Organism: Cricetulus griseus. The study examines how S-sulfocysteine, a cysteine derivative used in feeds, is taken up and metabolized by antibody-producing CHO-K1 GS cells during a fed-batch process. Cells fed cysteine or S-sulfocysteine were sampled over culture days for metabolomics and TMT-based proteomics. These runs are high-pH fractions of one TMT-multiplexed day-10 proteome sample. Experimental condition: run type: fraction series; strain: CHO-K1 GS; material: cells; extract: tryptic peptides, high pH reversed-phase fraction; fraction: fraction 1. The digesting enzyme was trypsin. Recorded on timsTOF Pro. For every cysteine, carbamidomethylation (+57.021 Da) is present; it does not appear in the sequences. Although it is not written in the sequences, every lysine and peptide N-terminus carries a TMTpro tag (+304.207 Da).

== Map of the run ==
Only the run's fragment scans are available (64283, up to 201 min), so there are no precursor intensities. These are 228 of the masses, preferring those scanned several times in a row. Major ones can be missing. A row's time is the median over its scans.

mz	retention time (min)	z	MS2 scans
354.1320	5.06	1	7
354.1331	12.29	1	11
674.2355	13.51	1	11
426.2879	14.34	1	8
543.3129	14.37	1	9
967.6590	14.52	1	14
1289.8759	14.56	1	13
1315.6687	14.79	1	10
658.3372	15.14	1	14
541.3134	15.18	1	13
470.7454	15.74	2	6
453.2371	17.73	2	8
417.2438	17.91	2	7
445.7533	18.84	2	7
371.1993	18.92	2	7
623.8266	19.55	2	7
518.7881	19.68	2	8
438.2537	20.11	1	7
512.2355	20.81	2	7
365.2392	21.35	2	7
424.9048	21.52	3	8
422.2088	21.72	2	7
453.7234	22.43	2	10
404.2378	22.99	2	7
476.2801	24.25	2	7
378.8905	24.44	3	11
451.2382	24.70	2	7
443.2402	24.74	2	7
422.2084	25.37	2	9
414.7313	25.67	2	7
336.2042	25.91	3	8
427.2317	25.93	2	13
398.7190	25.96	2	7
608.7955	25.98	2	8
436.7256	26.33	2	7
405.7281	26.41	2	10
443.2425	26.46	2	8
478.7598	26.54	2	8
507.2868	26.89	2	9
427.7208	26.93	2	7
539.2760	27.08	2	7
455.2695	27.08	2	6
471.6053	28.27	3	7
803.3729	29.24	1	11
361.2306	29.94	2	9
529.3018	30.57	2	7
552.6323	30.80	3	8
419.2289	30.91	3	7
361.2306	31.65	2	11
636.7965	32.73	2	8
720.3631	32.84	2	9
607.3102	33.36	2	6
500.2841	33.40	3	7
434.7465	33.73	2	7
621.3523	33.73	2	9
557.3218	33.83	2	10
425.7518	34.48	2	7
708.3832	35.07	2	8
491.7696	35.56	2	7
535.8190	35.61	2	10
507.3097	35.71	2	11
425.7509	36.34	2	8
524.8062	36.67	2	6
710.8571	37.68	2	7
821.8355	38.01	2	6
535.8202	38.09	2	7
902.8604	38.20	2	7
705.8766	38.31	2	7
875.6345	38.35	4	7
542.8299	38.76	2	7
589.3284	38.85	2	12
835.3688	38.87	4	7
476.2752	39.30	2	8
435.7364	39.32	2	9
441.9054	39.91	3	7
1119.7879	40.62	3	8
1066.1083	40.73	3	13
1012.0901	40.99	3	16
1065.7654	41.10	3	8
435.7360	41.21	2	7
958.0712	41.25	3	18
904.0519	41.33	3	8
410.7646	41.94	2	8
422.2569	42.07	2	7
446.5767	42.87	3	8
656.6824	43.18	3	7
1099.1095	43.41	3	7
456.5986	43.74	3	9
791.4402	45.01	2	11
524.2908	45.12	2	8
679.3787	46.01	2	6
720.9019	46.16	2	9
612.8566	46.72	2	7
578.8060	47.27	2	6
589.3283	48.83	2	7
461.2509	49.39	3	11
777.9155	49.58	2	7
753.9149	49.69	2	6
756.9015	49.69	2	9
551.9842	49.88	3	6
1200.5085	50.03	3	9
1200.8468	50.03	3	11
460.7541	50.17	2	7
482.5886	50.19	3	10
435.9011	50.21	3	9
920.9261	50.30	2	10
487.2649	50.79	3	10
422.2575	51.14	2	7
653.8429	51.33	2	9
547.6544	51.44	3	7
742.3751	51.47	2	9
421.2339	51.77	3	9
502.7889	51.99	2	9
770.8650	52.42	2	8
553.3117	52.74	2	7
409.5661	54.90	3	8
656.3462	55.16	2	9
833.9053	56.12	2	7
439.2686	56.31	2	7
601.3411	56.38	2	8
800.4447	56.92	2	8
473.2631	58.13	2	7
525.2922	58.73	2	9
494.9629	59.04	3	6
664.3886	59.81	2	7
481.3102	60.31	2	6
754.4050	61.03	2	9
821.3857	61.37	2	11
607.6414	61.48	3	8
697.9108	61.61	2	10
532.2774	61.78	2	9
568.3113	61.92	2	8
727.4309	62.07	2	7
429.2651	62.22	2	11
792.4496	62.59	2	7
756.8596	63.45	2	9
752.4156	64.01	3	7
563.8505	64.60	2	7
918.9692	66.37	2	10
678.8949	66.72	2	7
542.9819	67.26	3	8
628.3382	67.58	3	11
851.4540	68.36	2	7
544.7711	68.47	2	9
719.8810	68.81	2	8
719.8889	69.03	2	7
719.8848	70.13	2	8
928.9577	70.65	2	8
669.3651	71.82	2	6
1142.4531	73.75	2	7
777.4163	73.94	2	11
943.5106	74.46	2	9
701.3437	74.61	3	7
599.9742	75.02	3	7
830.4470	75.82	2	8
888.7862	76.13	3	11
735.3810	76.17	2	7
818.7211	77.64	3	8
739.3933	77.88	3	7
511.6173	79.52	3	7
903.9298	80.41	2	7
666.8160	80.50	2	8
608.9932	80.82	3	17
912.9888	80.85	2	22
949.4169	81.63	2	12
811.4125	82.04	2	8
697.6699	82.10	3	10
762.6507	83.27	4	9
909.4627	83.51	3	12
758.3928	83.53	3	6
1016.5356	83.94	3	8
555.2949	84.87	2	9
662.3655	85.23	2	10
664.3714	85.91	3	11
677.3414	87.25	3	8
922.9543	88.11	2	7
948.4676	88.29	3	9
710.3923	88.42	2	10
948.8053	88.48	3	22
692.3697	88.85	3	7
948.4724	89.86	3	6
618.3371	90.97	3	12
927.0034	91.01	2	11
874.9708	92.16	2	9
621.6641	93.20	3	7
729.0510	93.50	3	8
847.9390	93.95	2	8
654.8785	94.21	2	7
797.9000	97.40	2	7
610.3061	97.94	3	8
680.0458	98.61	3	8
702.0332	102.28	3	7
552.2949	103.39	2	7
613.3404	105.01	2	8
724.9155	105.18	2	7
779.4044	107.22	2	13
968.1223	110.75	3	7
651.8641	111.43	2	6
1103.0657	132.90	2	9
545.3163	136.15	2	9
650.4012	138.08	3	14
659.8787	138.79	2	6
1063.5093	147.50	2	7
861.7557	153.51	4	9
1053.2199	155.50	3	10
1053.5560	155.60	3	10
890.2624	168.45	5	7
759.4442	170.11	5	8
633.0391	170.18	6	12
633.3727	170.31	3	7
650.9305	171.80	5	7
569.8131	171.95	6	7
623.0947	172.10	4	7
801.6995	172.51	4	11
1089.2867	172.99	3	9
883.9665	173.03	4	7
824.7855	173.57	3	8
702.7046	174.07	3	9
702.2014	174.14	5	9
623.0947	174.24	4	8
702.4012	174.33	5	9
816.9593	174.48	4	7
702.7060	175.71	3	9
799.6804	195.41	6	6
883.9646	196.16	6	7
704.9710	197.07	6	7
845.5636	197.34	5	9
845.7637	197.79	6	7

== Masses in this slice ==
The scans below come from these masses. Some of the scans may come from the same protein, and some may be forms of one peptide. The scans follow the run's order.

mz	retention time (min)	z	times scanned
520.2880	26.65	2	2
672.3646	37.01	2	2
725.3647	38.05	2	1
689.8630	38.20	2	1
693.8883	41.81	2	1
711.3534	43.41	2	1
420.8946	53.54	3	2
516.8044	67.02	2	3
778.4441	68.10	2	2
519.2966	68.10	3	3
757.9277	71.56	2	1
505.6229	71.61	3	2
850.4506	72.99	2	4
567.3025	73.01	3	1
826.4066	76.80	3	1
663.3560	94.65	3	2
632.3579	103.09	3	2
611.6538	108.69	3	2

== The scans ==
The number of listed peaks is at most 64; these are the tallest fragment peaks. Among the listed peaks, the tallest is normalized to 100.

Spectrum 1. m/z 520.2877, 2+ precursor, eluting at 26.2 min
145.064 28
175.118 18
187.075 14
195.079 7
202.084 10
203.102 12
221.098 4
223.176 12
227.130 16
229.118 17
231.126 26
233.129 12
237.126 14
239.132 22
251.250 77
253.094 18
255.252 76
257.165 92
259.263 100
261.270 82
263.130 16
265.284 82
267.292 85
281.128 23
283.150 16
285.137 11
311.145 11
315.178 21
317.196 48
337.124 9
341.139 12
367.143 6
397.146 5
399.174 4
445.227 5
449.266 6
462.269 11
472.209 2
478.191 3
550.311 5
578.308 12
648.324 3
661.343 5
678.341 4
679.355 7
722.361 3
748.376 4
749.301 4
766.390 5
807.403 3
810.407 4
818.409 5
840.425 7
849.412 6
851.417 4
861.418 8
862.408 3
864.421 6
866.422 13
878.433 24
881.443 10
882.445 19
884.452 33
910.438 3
Fragment ions: 175.118 -> y1, 462.269 -> y4, 648.324 -> y6, 449.266 -> b2, 578.308 -> b3, 679.355 -> b4, 766.390 -> b5, 661.343 -> b4-H2O, 748.376 -> b5-H2O, 550.311 -> a3
Peptide candidates:
* SGETSVR	90%
From: E3 ubiquitin-protein ligase HUWE1 (Huwe1, A0A9J7GK51)

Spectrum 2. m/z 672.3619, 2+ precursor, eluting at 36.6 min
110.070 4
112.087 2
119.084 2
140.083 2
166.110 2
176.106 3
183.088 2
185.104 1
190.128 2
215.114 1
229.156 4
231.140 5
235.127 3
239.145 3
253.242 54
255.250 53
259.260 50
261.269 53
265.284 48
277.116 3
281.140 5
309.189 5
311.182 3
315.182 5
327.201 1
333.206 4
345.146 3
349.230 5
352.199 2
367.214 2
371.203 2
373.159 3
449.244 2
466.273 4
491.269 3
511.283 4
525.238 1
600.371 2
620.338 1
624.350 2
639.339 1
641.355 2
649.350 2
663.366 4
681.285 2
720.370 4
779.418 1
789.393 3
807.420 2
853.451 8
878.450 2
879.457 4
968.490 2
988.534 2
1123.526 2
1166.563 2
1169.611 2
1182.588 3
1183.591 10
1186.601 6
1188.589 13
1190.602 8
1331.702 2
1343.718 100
Fragment ions: 466.273 -> y4, 624.350 -> y6, 853.451 -> y9, 968.490 -> y10, 491.269 -> b2, 649.350 -> b4, 807.420 -> b6, 878.450 -> b7, 1169.611 -> b10, 352.199 -> y3-NH3, 449.244 -> y4-NH3, 779.418 -> y8-NH3, 789.393 -> b6-H2O, 663.366 -> parent-H2O²⁺, 1343.718 -> parent, 112.087 -> Imm-R-NH3
Peptide candidates:
* ADGTASAPPPR	90%
From: E3 ubiquitin-protein ligase HUWE1 (Huwe1, A0A9J7GK51)

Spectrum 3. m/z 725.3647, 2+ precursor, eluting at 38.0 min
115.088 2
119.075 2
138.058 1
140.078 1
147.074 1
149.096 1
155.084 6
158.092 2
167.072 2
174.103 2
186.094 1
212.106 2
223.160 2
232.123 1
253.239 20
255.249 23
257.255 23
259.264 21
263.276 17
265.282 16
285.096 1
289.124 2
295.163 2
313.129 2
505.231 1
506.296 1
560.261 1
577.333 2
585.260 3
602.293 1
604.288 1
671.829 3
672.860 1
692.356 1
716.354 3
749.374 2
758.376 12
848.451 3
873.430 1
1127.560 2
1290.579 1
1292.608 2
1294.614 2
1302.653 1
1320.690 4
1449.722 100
Fragment ions: 505.231 -> y5, 602.293 -> y6, 758.376 -> y8, 506.296 -> b2, 577.333 -> b3, 692.356 -> b4, 749.374 -> b5, 848.451 -> b6, 1302.653 -> b11, 585.260 -> y6-NH3, 716.354 -> parent-H2O²⁺, 1449.722 -> parent
Peptide candidates:
* SNADGVPGGSRE	90%
From: Mitochondrial translation release factor in rescue (A0A8C2M365)

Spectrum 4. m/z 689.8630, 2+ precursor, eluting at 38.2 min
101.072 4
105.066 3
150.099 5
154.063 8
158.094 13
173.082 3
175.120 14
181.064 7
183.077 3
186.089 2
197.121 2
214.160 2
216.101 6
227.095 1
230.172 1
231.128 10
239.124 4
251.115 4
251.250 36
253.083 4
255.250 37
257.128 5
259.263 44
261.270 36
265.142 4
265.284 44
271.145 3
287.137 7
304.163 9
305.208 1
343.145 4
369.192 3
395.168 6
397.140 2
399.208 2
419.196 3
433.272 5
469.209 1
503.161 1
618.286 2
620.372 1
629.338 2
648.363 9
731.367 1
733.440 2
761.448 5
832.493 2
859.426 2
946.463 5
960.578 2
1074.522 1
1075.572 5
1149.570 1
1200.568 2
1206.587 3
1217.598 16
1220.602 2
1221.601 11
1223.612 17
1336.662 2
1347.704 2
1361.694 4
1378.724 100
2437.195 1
Fragment ions: 175.120 -> y1, 304.163 -> y2, 419.196 -> y3, 618.286 -> y5, 731.367 -> y6, 859.426 -> y7, 946.463 -> y8, 433.272 -> b1, 648.363 -> b3, 761.448 -> b4, 832.493 -> b5, 1075.572 -> b7, 158.094 -> y1-NH3, 287.137 -> y2-NH3, 620.372 -> a3, 1378.724 -> parent, 101.072 -> Imm-Q
Peptide candidates:
* QSQLAQDER	90%
From: Ubiquitin conjugation factor E4 (Ube4b, A0A9J7GMX7)

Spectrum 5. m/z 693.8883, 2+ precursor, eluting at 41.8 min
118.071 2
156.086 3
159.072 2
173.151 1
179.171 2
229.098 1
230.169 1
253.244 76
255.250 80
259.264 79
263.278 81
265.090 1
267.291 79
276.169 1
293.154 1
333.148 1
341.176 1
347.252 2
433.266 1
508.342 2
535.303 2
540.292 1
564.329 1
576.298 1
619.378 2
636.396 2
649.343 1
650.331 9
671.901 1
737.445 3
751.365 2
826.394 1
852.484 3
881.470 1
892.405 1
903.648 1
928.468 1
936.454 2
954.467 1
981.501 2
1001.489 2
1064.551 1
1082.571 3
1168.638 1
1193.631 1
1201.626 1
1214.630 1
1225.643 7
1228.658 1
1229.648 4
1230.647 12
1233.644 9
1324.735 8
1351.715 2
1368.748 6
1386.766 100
Fragment ions: 508.342 -> y2, 636.396 -> y3, 737.445 -> y4, 852.484 -> y5, 981.501 -> y6, 535.303 -> b2, 650.331 -> b3, 751.365 -> b4, 936.454 -> b6, 619.378 -> y3-NH3, 1386.766 -> parent
Peptide candidates:
* TEDTQGK	90%
From: Kinase D-interacting substrate of 220 kDa (A0A8C2MBV4)

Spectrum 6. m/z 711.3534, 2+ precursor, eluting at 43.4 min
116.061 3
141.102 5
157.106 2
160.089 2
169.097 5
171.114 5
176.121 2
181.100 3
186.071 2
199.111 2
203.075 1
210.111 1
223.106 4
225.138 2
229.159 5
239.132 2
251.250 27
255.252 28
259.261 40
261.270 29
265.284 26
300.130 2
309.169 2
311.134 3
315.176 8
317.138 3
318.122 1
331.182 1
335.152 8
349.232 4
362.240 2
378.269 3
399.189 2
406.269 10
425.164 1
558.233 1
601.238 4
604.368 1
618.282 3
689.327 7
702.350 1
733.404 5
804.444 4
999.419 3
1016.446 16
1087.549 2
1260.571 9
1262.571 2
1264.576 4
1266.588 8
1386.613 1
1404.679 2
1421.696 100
Fragment ions: 335.152 -> y2, 1016.446 -> y9, 406.269 -> b1, 604.368 -> b3, 733.404 -> b4, 804.444 -> b5, 1087.549 -> b8, 317.138 -> y2-H2O, 318.122 -> y2-NH3, 601.238 -> y5-NH3, 999.419 -> y9-NH3, 378.269 -> a1, 702.350 -> parent-H2O²⁺, 1421.696 -> parent
Peptide candidates:
* TPTEAPADCR	90%
From: E3 ubiquitin-protein ligase HUWE1 (Huwe1, A0A9J7GK51)

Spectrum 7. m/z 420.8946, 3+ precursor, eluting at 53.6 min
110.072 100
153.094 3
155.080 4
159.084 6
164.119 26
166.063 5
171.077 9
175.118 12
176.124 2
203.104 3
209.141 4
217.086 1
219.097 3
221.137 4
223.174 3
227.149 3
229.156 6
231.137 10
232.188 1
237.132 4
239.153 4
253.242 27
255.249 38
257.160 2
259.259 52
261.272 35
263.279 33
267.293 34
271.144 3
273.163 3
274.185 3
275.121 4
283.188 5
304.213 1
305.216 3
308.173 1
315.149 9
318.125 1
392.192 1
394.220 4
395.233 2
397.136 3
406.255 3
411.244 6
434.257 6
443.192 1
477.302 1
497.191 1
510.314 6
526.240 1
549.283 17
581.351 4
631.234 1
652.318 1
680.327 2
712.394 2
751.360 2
Fragment ions: 175.118 -> y1, 274.185 -> y2, 411.244 -> y3, 510.314 -> y4, 581.351 -> y5, 712.394 -> y6, 434.257 -> b1, 549.283 -> b2, 680.327 -> b3, 751.360 -> b4, 257.160 -> y2-NH3, 394.220 -> y3-NH3, 406.255 -> a1, 652.318 -> a3, 308.173 -> int AVH, 110.072 -> Imm-H, 305.216 -> whole tag
Peptide candidates:
* EDMAVHVR	99%
From: E3 ubiquitin-protein ligase HUWE1 (Huwe1, A0A9J7GK51)

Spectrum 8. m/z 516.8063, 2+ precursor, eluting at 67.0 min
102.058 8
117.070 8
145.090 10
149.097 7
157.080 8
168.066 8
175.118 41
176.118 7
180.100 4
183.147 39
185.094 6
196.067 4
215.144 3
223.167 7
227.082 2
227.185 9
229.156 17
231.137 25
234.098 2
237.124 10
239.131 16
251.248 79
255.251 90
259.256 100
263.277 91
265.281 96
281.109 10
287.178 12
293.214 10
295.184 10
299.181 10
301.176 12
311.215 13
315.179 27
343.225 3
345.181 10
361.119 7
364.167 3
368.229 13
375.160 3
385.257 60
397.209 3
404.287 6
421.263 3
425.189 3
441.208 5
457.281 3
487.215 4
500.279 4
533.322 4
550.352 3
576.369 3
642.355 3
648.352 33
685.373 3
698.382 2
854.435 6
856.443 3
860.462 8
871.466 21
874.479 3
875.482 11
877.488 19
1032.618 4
Fragment ions: none
Peptide candidates: not identified

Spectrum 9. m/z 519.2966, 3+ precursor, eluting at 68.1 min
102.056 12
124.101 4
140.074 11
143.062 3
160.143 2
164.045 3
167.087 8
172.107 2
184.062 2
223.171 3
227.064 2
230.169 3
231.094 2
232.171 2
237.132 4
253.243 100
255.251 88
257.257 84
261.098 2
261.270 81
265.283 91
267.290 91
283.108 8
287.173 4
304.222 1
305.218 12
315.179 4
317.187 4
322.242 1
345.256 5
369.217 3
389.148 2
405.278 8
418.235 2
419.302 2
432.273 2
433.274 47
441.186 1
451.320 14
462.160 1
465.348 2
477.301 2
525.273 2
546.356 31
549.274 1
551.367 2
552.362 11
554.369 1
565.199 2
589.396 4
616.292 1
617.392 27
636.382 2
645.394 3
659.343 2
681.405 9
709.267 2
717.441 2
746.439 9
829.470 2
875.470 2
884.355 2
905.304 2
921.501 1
Fragment ions: 451.320 -> y1, 552.362 -> y2, 681.405 -> y3, 433.274 -> b1, 546.356 -> b2, 617.392 -> b3, 746.439 -> b4, 875.470 -> b5, 921.501 -> y5-H2O, 405.278 -> a1, 589.396 -> a3, 102.056 -> Imm-E
Peptide candidates:
* QLAEEETK	99%
From: E3 ubiquitin-protein ligase HUWE1 (Huwe1, A0A9J7GK51)

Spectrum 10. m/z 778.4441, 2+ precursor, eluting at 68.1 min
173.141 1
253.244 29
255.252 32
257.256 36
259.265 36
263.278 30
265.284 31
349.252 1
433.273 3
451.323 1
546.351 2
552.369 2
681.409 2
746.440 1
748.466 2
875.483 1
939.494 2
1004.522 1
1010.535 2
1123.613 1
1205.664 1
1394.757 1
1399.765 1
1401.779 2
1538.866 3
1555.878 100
Same neutral mass as scan 9, at another charge and at about the same time. Shared peaks include that scan's b1, b2, b4, b5, y1, y2 and y3.
Fragment ions: 451.323 -> y1, 552.369 -> y2, 681.409 -> y3, 939.494 -> y5, 1010.535 -> y6, 1123.613 -> y7, 433.273 -> b1, 546.351 -> b2, 746.440 -> b4, 875.483 -> b5, 1004.522 -> b6, 1555.878 -> parent
Peptide candidates:
* QLAEEETK	90%
From: E3 ubiquitin-protein ligase HUWE1 (Huwe1, A0A9J7GK51)

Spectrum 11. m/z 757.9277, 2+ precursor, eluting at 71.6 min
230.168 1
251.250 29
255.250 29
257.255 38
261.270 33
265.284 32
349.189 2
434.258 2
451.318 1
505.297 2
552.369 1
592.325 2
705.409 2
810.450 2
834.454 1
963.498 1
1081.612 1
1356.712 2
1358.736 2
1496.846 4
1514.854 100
Fragment ions: 451.318 -> y1, 552.369 -> y2, 810.450 -> y4, 1081.612 -> y7, 434.258 -> b1, 505.297 -> b2, 592.325 -> b3, 705.409 -> b4, 834.454 -> b5, 963.498 -> b6, 1514.854 -> parent
Peptide candidates:
* EASLEETK	90%
From: E3 ubiquitin-protein ligase HUWE1 (Huwe1, A0A9J7GK51)

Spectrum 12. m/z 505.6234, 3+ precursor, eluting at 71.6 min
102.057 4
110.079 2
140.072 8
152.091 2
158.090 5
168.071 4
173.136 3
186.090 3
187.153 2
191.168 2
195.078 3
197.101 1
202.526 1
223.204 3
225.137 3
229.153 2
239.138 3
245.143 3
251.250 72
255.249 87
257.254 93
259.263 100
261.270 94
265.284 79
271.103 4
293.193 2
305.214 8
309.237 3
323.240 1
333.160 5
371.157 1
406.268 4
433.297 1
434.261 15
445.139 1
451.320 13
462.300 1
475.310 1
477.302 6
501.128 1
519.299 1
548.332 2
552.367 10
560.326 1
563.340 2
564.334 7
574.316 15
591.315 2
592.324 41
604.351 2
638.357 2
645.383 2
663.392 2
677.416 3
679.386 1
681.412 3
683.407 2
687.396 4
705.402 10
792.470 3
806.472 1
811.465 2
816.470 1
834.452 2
Same neutral mass as scan 11, at another charge and at about the same time. The peaks in common include that scan's b1, b3, b4, b5, y1 and y2.
Fragment ions: 451.320 -> y1, 552.367 -> y2, 681.412 -> y3, 434.261 -> b1, 592.324 -> b3, 705.402 -> b4, 834.452 -> b5, 663.392 -> y3-H2O, 574.316 -> b3-H2O, 687.396 -> b4-H2O, 406.268 -> a1, 477.302 -> a2, 564.334 -> a3, 677.416 -> a4, 305.214 -> whole tag
Peptide candidates:
* EASLEETK	99%
From: E3 ubiquitin-protein ligase HUWE1 (Huwe1, A0A9J7GK51)

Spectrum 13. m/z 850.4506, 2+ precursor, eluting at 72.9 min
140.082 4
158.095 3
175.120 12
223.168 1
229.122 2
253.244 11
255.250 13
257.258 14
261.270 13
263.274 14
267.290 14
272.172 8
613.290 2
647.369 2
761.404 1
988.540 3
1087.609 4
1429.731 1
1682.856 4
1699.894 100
Fragment ions: 175.120 -> y1, 272.172 -> y2, 613.290 -> y5, 647.369 -> b3, 988.540 -> b6, 1087.609 -> b7, 158.095 -> y1-NH3, 1699.894 -> parent
Peptide candidates:
* NVENQVVPEDPR	99%
From: Kinase D-interacting substrate of 220 kDa (A0A8C2MBV4)

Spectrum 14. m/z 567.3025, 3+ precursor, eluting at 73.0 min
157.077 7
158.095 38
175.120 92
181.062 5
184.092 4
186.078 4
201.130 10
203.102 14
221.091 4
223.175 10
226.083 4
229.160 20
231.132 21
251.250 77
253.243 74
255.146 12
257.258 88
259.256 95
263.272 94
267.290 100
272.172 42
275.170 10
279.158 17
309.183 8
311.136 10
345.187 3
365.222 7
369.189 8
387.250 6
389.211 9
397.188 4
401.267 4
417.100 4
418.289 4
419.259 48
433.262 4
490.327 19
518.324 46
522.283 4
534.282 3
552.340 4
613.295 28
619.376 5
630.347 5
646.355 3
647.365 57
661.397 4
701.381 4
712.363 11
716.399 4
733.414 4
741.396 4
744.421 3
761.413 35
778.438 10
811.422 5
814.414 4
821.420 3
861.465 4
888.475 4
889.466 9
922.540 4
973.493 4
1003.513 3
Same neutral mass as scan 13, at another charge and at about the same time. The peaks in common include that scan's b3, y1, y2 and y5.
Fragment ions: 175.120 -> y1, 272.172 -> y2, 613.295 -> y5, 712.363 -> y6, 811.422 -> y7, 419.259 -> b1, 518.324 -> b2, 647.365 -> b3, 761.413 -> b4, 889.466 -> b5, 158.095 -> y1-NH3, 255.146 -> y2-NH3, 369.189 -> y3-H2O, 630.347 -> b3-NH3, 490.327 -> a2, 619.376 -> a3, 733.414 -> a4
Peptide candidates:
* NVENQVVPEDPR	99%
From: Kinase D-interacting substrate of 220 kDa (A0A8C2MBV4)

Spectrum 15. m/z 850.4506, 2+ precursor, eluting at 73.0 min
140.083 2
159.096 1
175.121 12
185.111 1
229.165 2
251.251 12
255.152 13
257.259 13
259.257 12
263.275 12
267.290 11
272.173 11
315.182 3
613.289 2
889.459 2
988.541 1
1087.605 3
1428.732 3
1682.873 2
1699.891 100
Same precursor as scan 13 and at about the same time. Shared peaks include that scan's b6, b7, y1, y2 and y5.
Fragment ions: 175.121 -> y1, 272.173 -> y2, 613.289 -> y5, 889.459 -> b5, 988.541 -> b6, 1087.605 -> b7, 1428.732 -> b10, 1699.891 -> parent
Peptide candidates:
* NVENQVVPEDPR	90%
From: Kinase D-interacting substrate of 220 kDa (A0A8C2MBV4)

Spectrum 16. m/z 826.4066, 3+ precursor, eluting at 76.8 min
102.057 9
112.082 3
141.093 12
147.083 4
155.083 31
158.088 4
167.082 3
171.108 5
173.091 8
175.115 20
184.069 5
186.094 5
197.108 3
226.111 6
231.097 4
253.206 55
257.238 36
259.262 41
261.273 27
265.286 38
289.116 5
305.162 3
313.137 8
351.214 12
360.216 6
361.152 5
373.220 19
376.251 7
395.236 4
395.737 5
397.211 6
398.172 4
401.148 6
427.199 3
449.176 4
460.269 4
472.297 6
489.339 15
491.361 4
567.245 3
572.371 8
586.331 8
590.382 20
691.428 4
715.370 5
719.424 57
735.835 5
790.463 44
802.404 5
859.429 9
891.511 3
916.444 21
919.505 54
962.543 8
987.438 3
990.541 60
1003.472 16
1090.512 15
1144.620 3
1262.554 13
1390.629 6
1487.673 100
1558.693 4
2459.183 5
Fragment ions: 373.220 -> y3, 586.331 -> y5, 715.370 -> y6, 802.404 -> y7, 859.429 -> y8, 916.444 -> y9, 1003.472 -> y10, 1090.512 -> y11, 1262.554 -> y13, 1390.629 -> y15, 1487.673 -> y16, 1558.693 -> y17, 376.251 -> b1, 489.339 -> b2, 590.382 -> b3, 719.424 -> b4, 790.463 -> b5, 919.505 -> b6, 990.541 -> b7, 1144.620 -> b9, 735.835 -> y16-NH3²⁺, 572.371 -> b3-H2O, 691.428 -> a4, 891.511 -> a6, 962.543 -> a7, 155.083 -> int PG, 231.097 -> int TE, 289.116 -> int SSGG
Peptide candidates:
* AITEAEAPGAGDSSGGSENVPTR	99%
From: tRNA (34-2'-O)-methyltransferase regulator WDR6 (H671_4g13287, A0A061I0Q4)

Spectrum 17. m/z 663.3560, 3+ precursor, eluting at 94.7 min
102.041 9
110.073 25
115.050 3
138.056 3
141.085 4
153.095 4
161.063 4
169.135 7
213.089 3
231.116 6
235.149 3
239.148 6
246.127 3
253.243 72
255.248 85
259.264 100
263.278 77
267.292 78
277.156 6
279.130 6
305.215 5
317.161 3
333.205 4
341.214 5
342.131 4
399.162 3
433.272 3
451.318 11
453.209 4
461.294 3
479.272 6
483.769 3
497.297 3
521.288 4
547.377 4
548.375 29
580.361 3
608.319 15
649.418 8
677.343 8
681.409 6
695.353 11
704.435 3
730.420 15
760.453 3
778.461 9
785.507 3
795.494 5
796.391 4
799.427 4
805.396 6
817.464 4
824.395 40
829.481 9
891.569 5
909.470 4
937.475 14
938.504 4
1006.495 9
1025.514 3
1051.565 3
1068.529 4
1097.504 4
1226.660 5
Fragment ions: 451.318 -> y1, 548.375 -> y2, 649.418 -> y3, 778.461 -> y4, 1051.565 -> y6, 479.272 -> b2, 608.319 -> b3, 695.353 -> b4, 824.395 -> b5, 937.475 -> b6, 1097.504 -> b7, 760.453 -> y4-H2O, 677.343 -> b4-H2O, 305.215 -> whole tag
Peptide candidates:
* SSESELCIETPK	99%
From: E3 ubiquitin-protein ligase HUWE1 (Huwe1, A0A9J7GK51)

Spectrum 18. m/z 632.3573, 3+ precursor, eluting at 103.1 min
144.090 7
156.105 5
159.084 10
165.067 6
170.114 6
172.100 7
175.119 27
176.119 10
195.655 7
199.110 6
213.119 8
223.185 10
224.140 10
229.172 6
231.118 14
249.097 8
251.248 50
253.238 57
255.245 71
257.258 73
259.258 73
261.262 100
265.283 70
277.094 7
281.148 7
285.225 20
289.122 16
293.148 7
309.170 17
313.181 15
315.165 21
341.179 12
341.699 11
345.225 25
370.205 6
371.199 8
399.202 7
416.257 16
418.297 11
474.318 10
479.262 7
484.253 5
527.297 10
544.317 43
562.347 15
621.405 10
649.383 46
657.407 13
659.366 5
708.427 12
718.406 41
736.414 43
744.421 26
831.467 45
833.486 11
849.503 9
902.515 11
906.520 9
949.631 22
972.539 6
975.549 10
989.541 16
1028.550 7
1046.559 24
Fragment ions: 175.119 -> y1, 345.225 -> y3, 416.257 -> y4, 544.317 -> y5, 657.407 -> y6, 831.467 -> y8, 902.515 -> y9, 989.541 -> y10, 1046.559 -> y11, 418.297 -> b1, 562.347 -> b3, 649.383 -> b4, 736.414 -> b5, 849.503 -> b6, 906.520 -> b7, 527.297 -> y5-NH3, 1028.550 -> y11-H2O, 718.406 -> b5-H2O, 975.549 -> b8-H2O, 370.205 -> int QAAV
Peptide candidates:
* LGSSSLGSASSIQAAVR	99%
From: E3 ubiquitin-protein ligase HUWE1 (Huwe1, A0A9J7GK51)

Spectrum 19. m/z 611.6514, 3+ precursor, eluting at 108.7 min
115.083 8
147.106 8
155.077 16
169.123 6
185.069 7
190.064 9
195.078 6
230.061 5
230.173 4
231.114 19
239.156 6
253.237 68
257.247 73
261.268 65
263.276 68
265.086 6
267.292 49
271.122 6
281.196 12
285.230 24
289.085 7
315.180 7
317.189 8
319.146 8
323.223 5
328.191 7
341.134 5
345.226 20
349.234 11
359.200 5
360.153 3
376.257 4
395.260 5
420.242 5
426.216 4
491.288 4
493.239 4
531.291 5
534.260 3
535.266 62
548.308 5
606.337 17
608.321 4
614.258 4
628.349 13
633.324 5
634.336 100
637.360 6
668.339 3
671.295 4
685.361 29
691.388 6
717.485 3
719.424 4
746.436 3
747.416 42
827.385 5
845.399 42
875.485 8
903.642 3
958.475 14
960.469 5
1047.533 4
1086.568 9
Fragment ions: 345.226 -> y3, 531.291 -> y5, 628.349 -> y6, 685.361 -> y7, 845.399 -> y8, 958.475 -> y9, 420.242 -> b1, 535.266 -> b2, 634.336 -> b3, 747.416 -> b4, 875.485 -> b5, 668.339 -> y7-NH3, 827.385 -> y8-H2O, 606.337 -> a3, 719.424 -> a4
Peptide candidates:
* DDVIQICGPADGIR	99%
From: Transcription factor CP2 (Tfcp2, A0A8C2LW24)

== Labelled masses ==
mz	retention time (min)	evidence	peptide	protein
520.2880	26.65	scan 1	SGETSVR	Huwe1
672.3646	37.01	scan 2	ADGTASAPPPR	Huwe1
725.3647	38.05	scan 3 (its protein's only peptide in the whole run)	SNADGVPGGSRE	Mitochondrial translation release factor in rescue (A0A8C2M365) (rests on one peptide)
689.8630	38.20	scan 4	QSQLAQDER	Ube4b
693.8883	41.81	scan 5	TEDTQGK	Kinase D-interacting substrate of 220 kDa (A0A8C2MBV4)
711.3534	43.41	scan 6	TPTEAPADCR	Huwe1
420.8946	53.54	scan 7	EDMAVHVR	Huwe1
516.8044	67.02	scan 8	unassigned	-
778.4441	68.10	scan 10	QLAEEETK	Huwe1
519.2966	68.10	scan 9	QLAEEETK	Huwe1
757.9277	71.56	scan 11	EASLEETK	Huwe1
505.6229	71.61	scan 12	EASLEETK	Huwe1
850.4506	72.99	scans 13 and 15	NVENQVVPEDPR	Kinase D-interacting substrate of 220 kDa (A0A8C2MBV4)
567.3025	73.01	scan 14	NVENQVVPEDPR	Kinase D-interacting substrate of 220 kDa (A0A8C2MBV4)
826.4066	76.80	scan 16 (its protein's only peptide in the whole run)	AITEAEAPGAGDSSGGSENVPTR	tRNA (34-2'-O)-methyltransferase regulator WDR6 (A0A061I0Q4) (rests on one peptide)
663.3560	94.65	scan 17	SSESELCIETPK	Huwe1
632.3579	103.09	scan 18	LGSSSLGSASSIQAAVR	Huwe1
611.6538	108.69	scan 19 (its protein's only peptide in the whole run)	DDVIQICGPADGIR	Tfcp2 (rests on one peptide)

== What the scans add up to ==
- Scans 1, 2, 6, 7, 9, 10, 11, 12, 17 and 18: 8 peptides of E3 ubiquitin-protein ligase HUWE1 (Huwe1, A0A9J7GK51). These scans cover residues 11-20, 777-787, 1712-1718, 1802-1809, 2765-2772, 3306-3317, 3824-3840 and 4088-4095 of its 4447 residues.
- Scans 5, 13, 14 and 15: 2 peptides of Kinase D-interacting substrate of 220 kDa (A0A8C2MBV4). These scans cover residues 642-648 and 1284-1295 of its 1776 residues.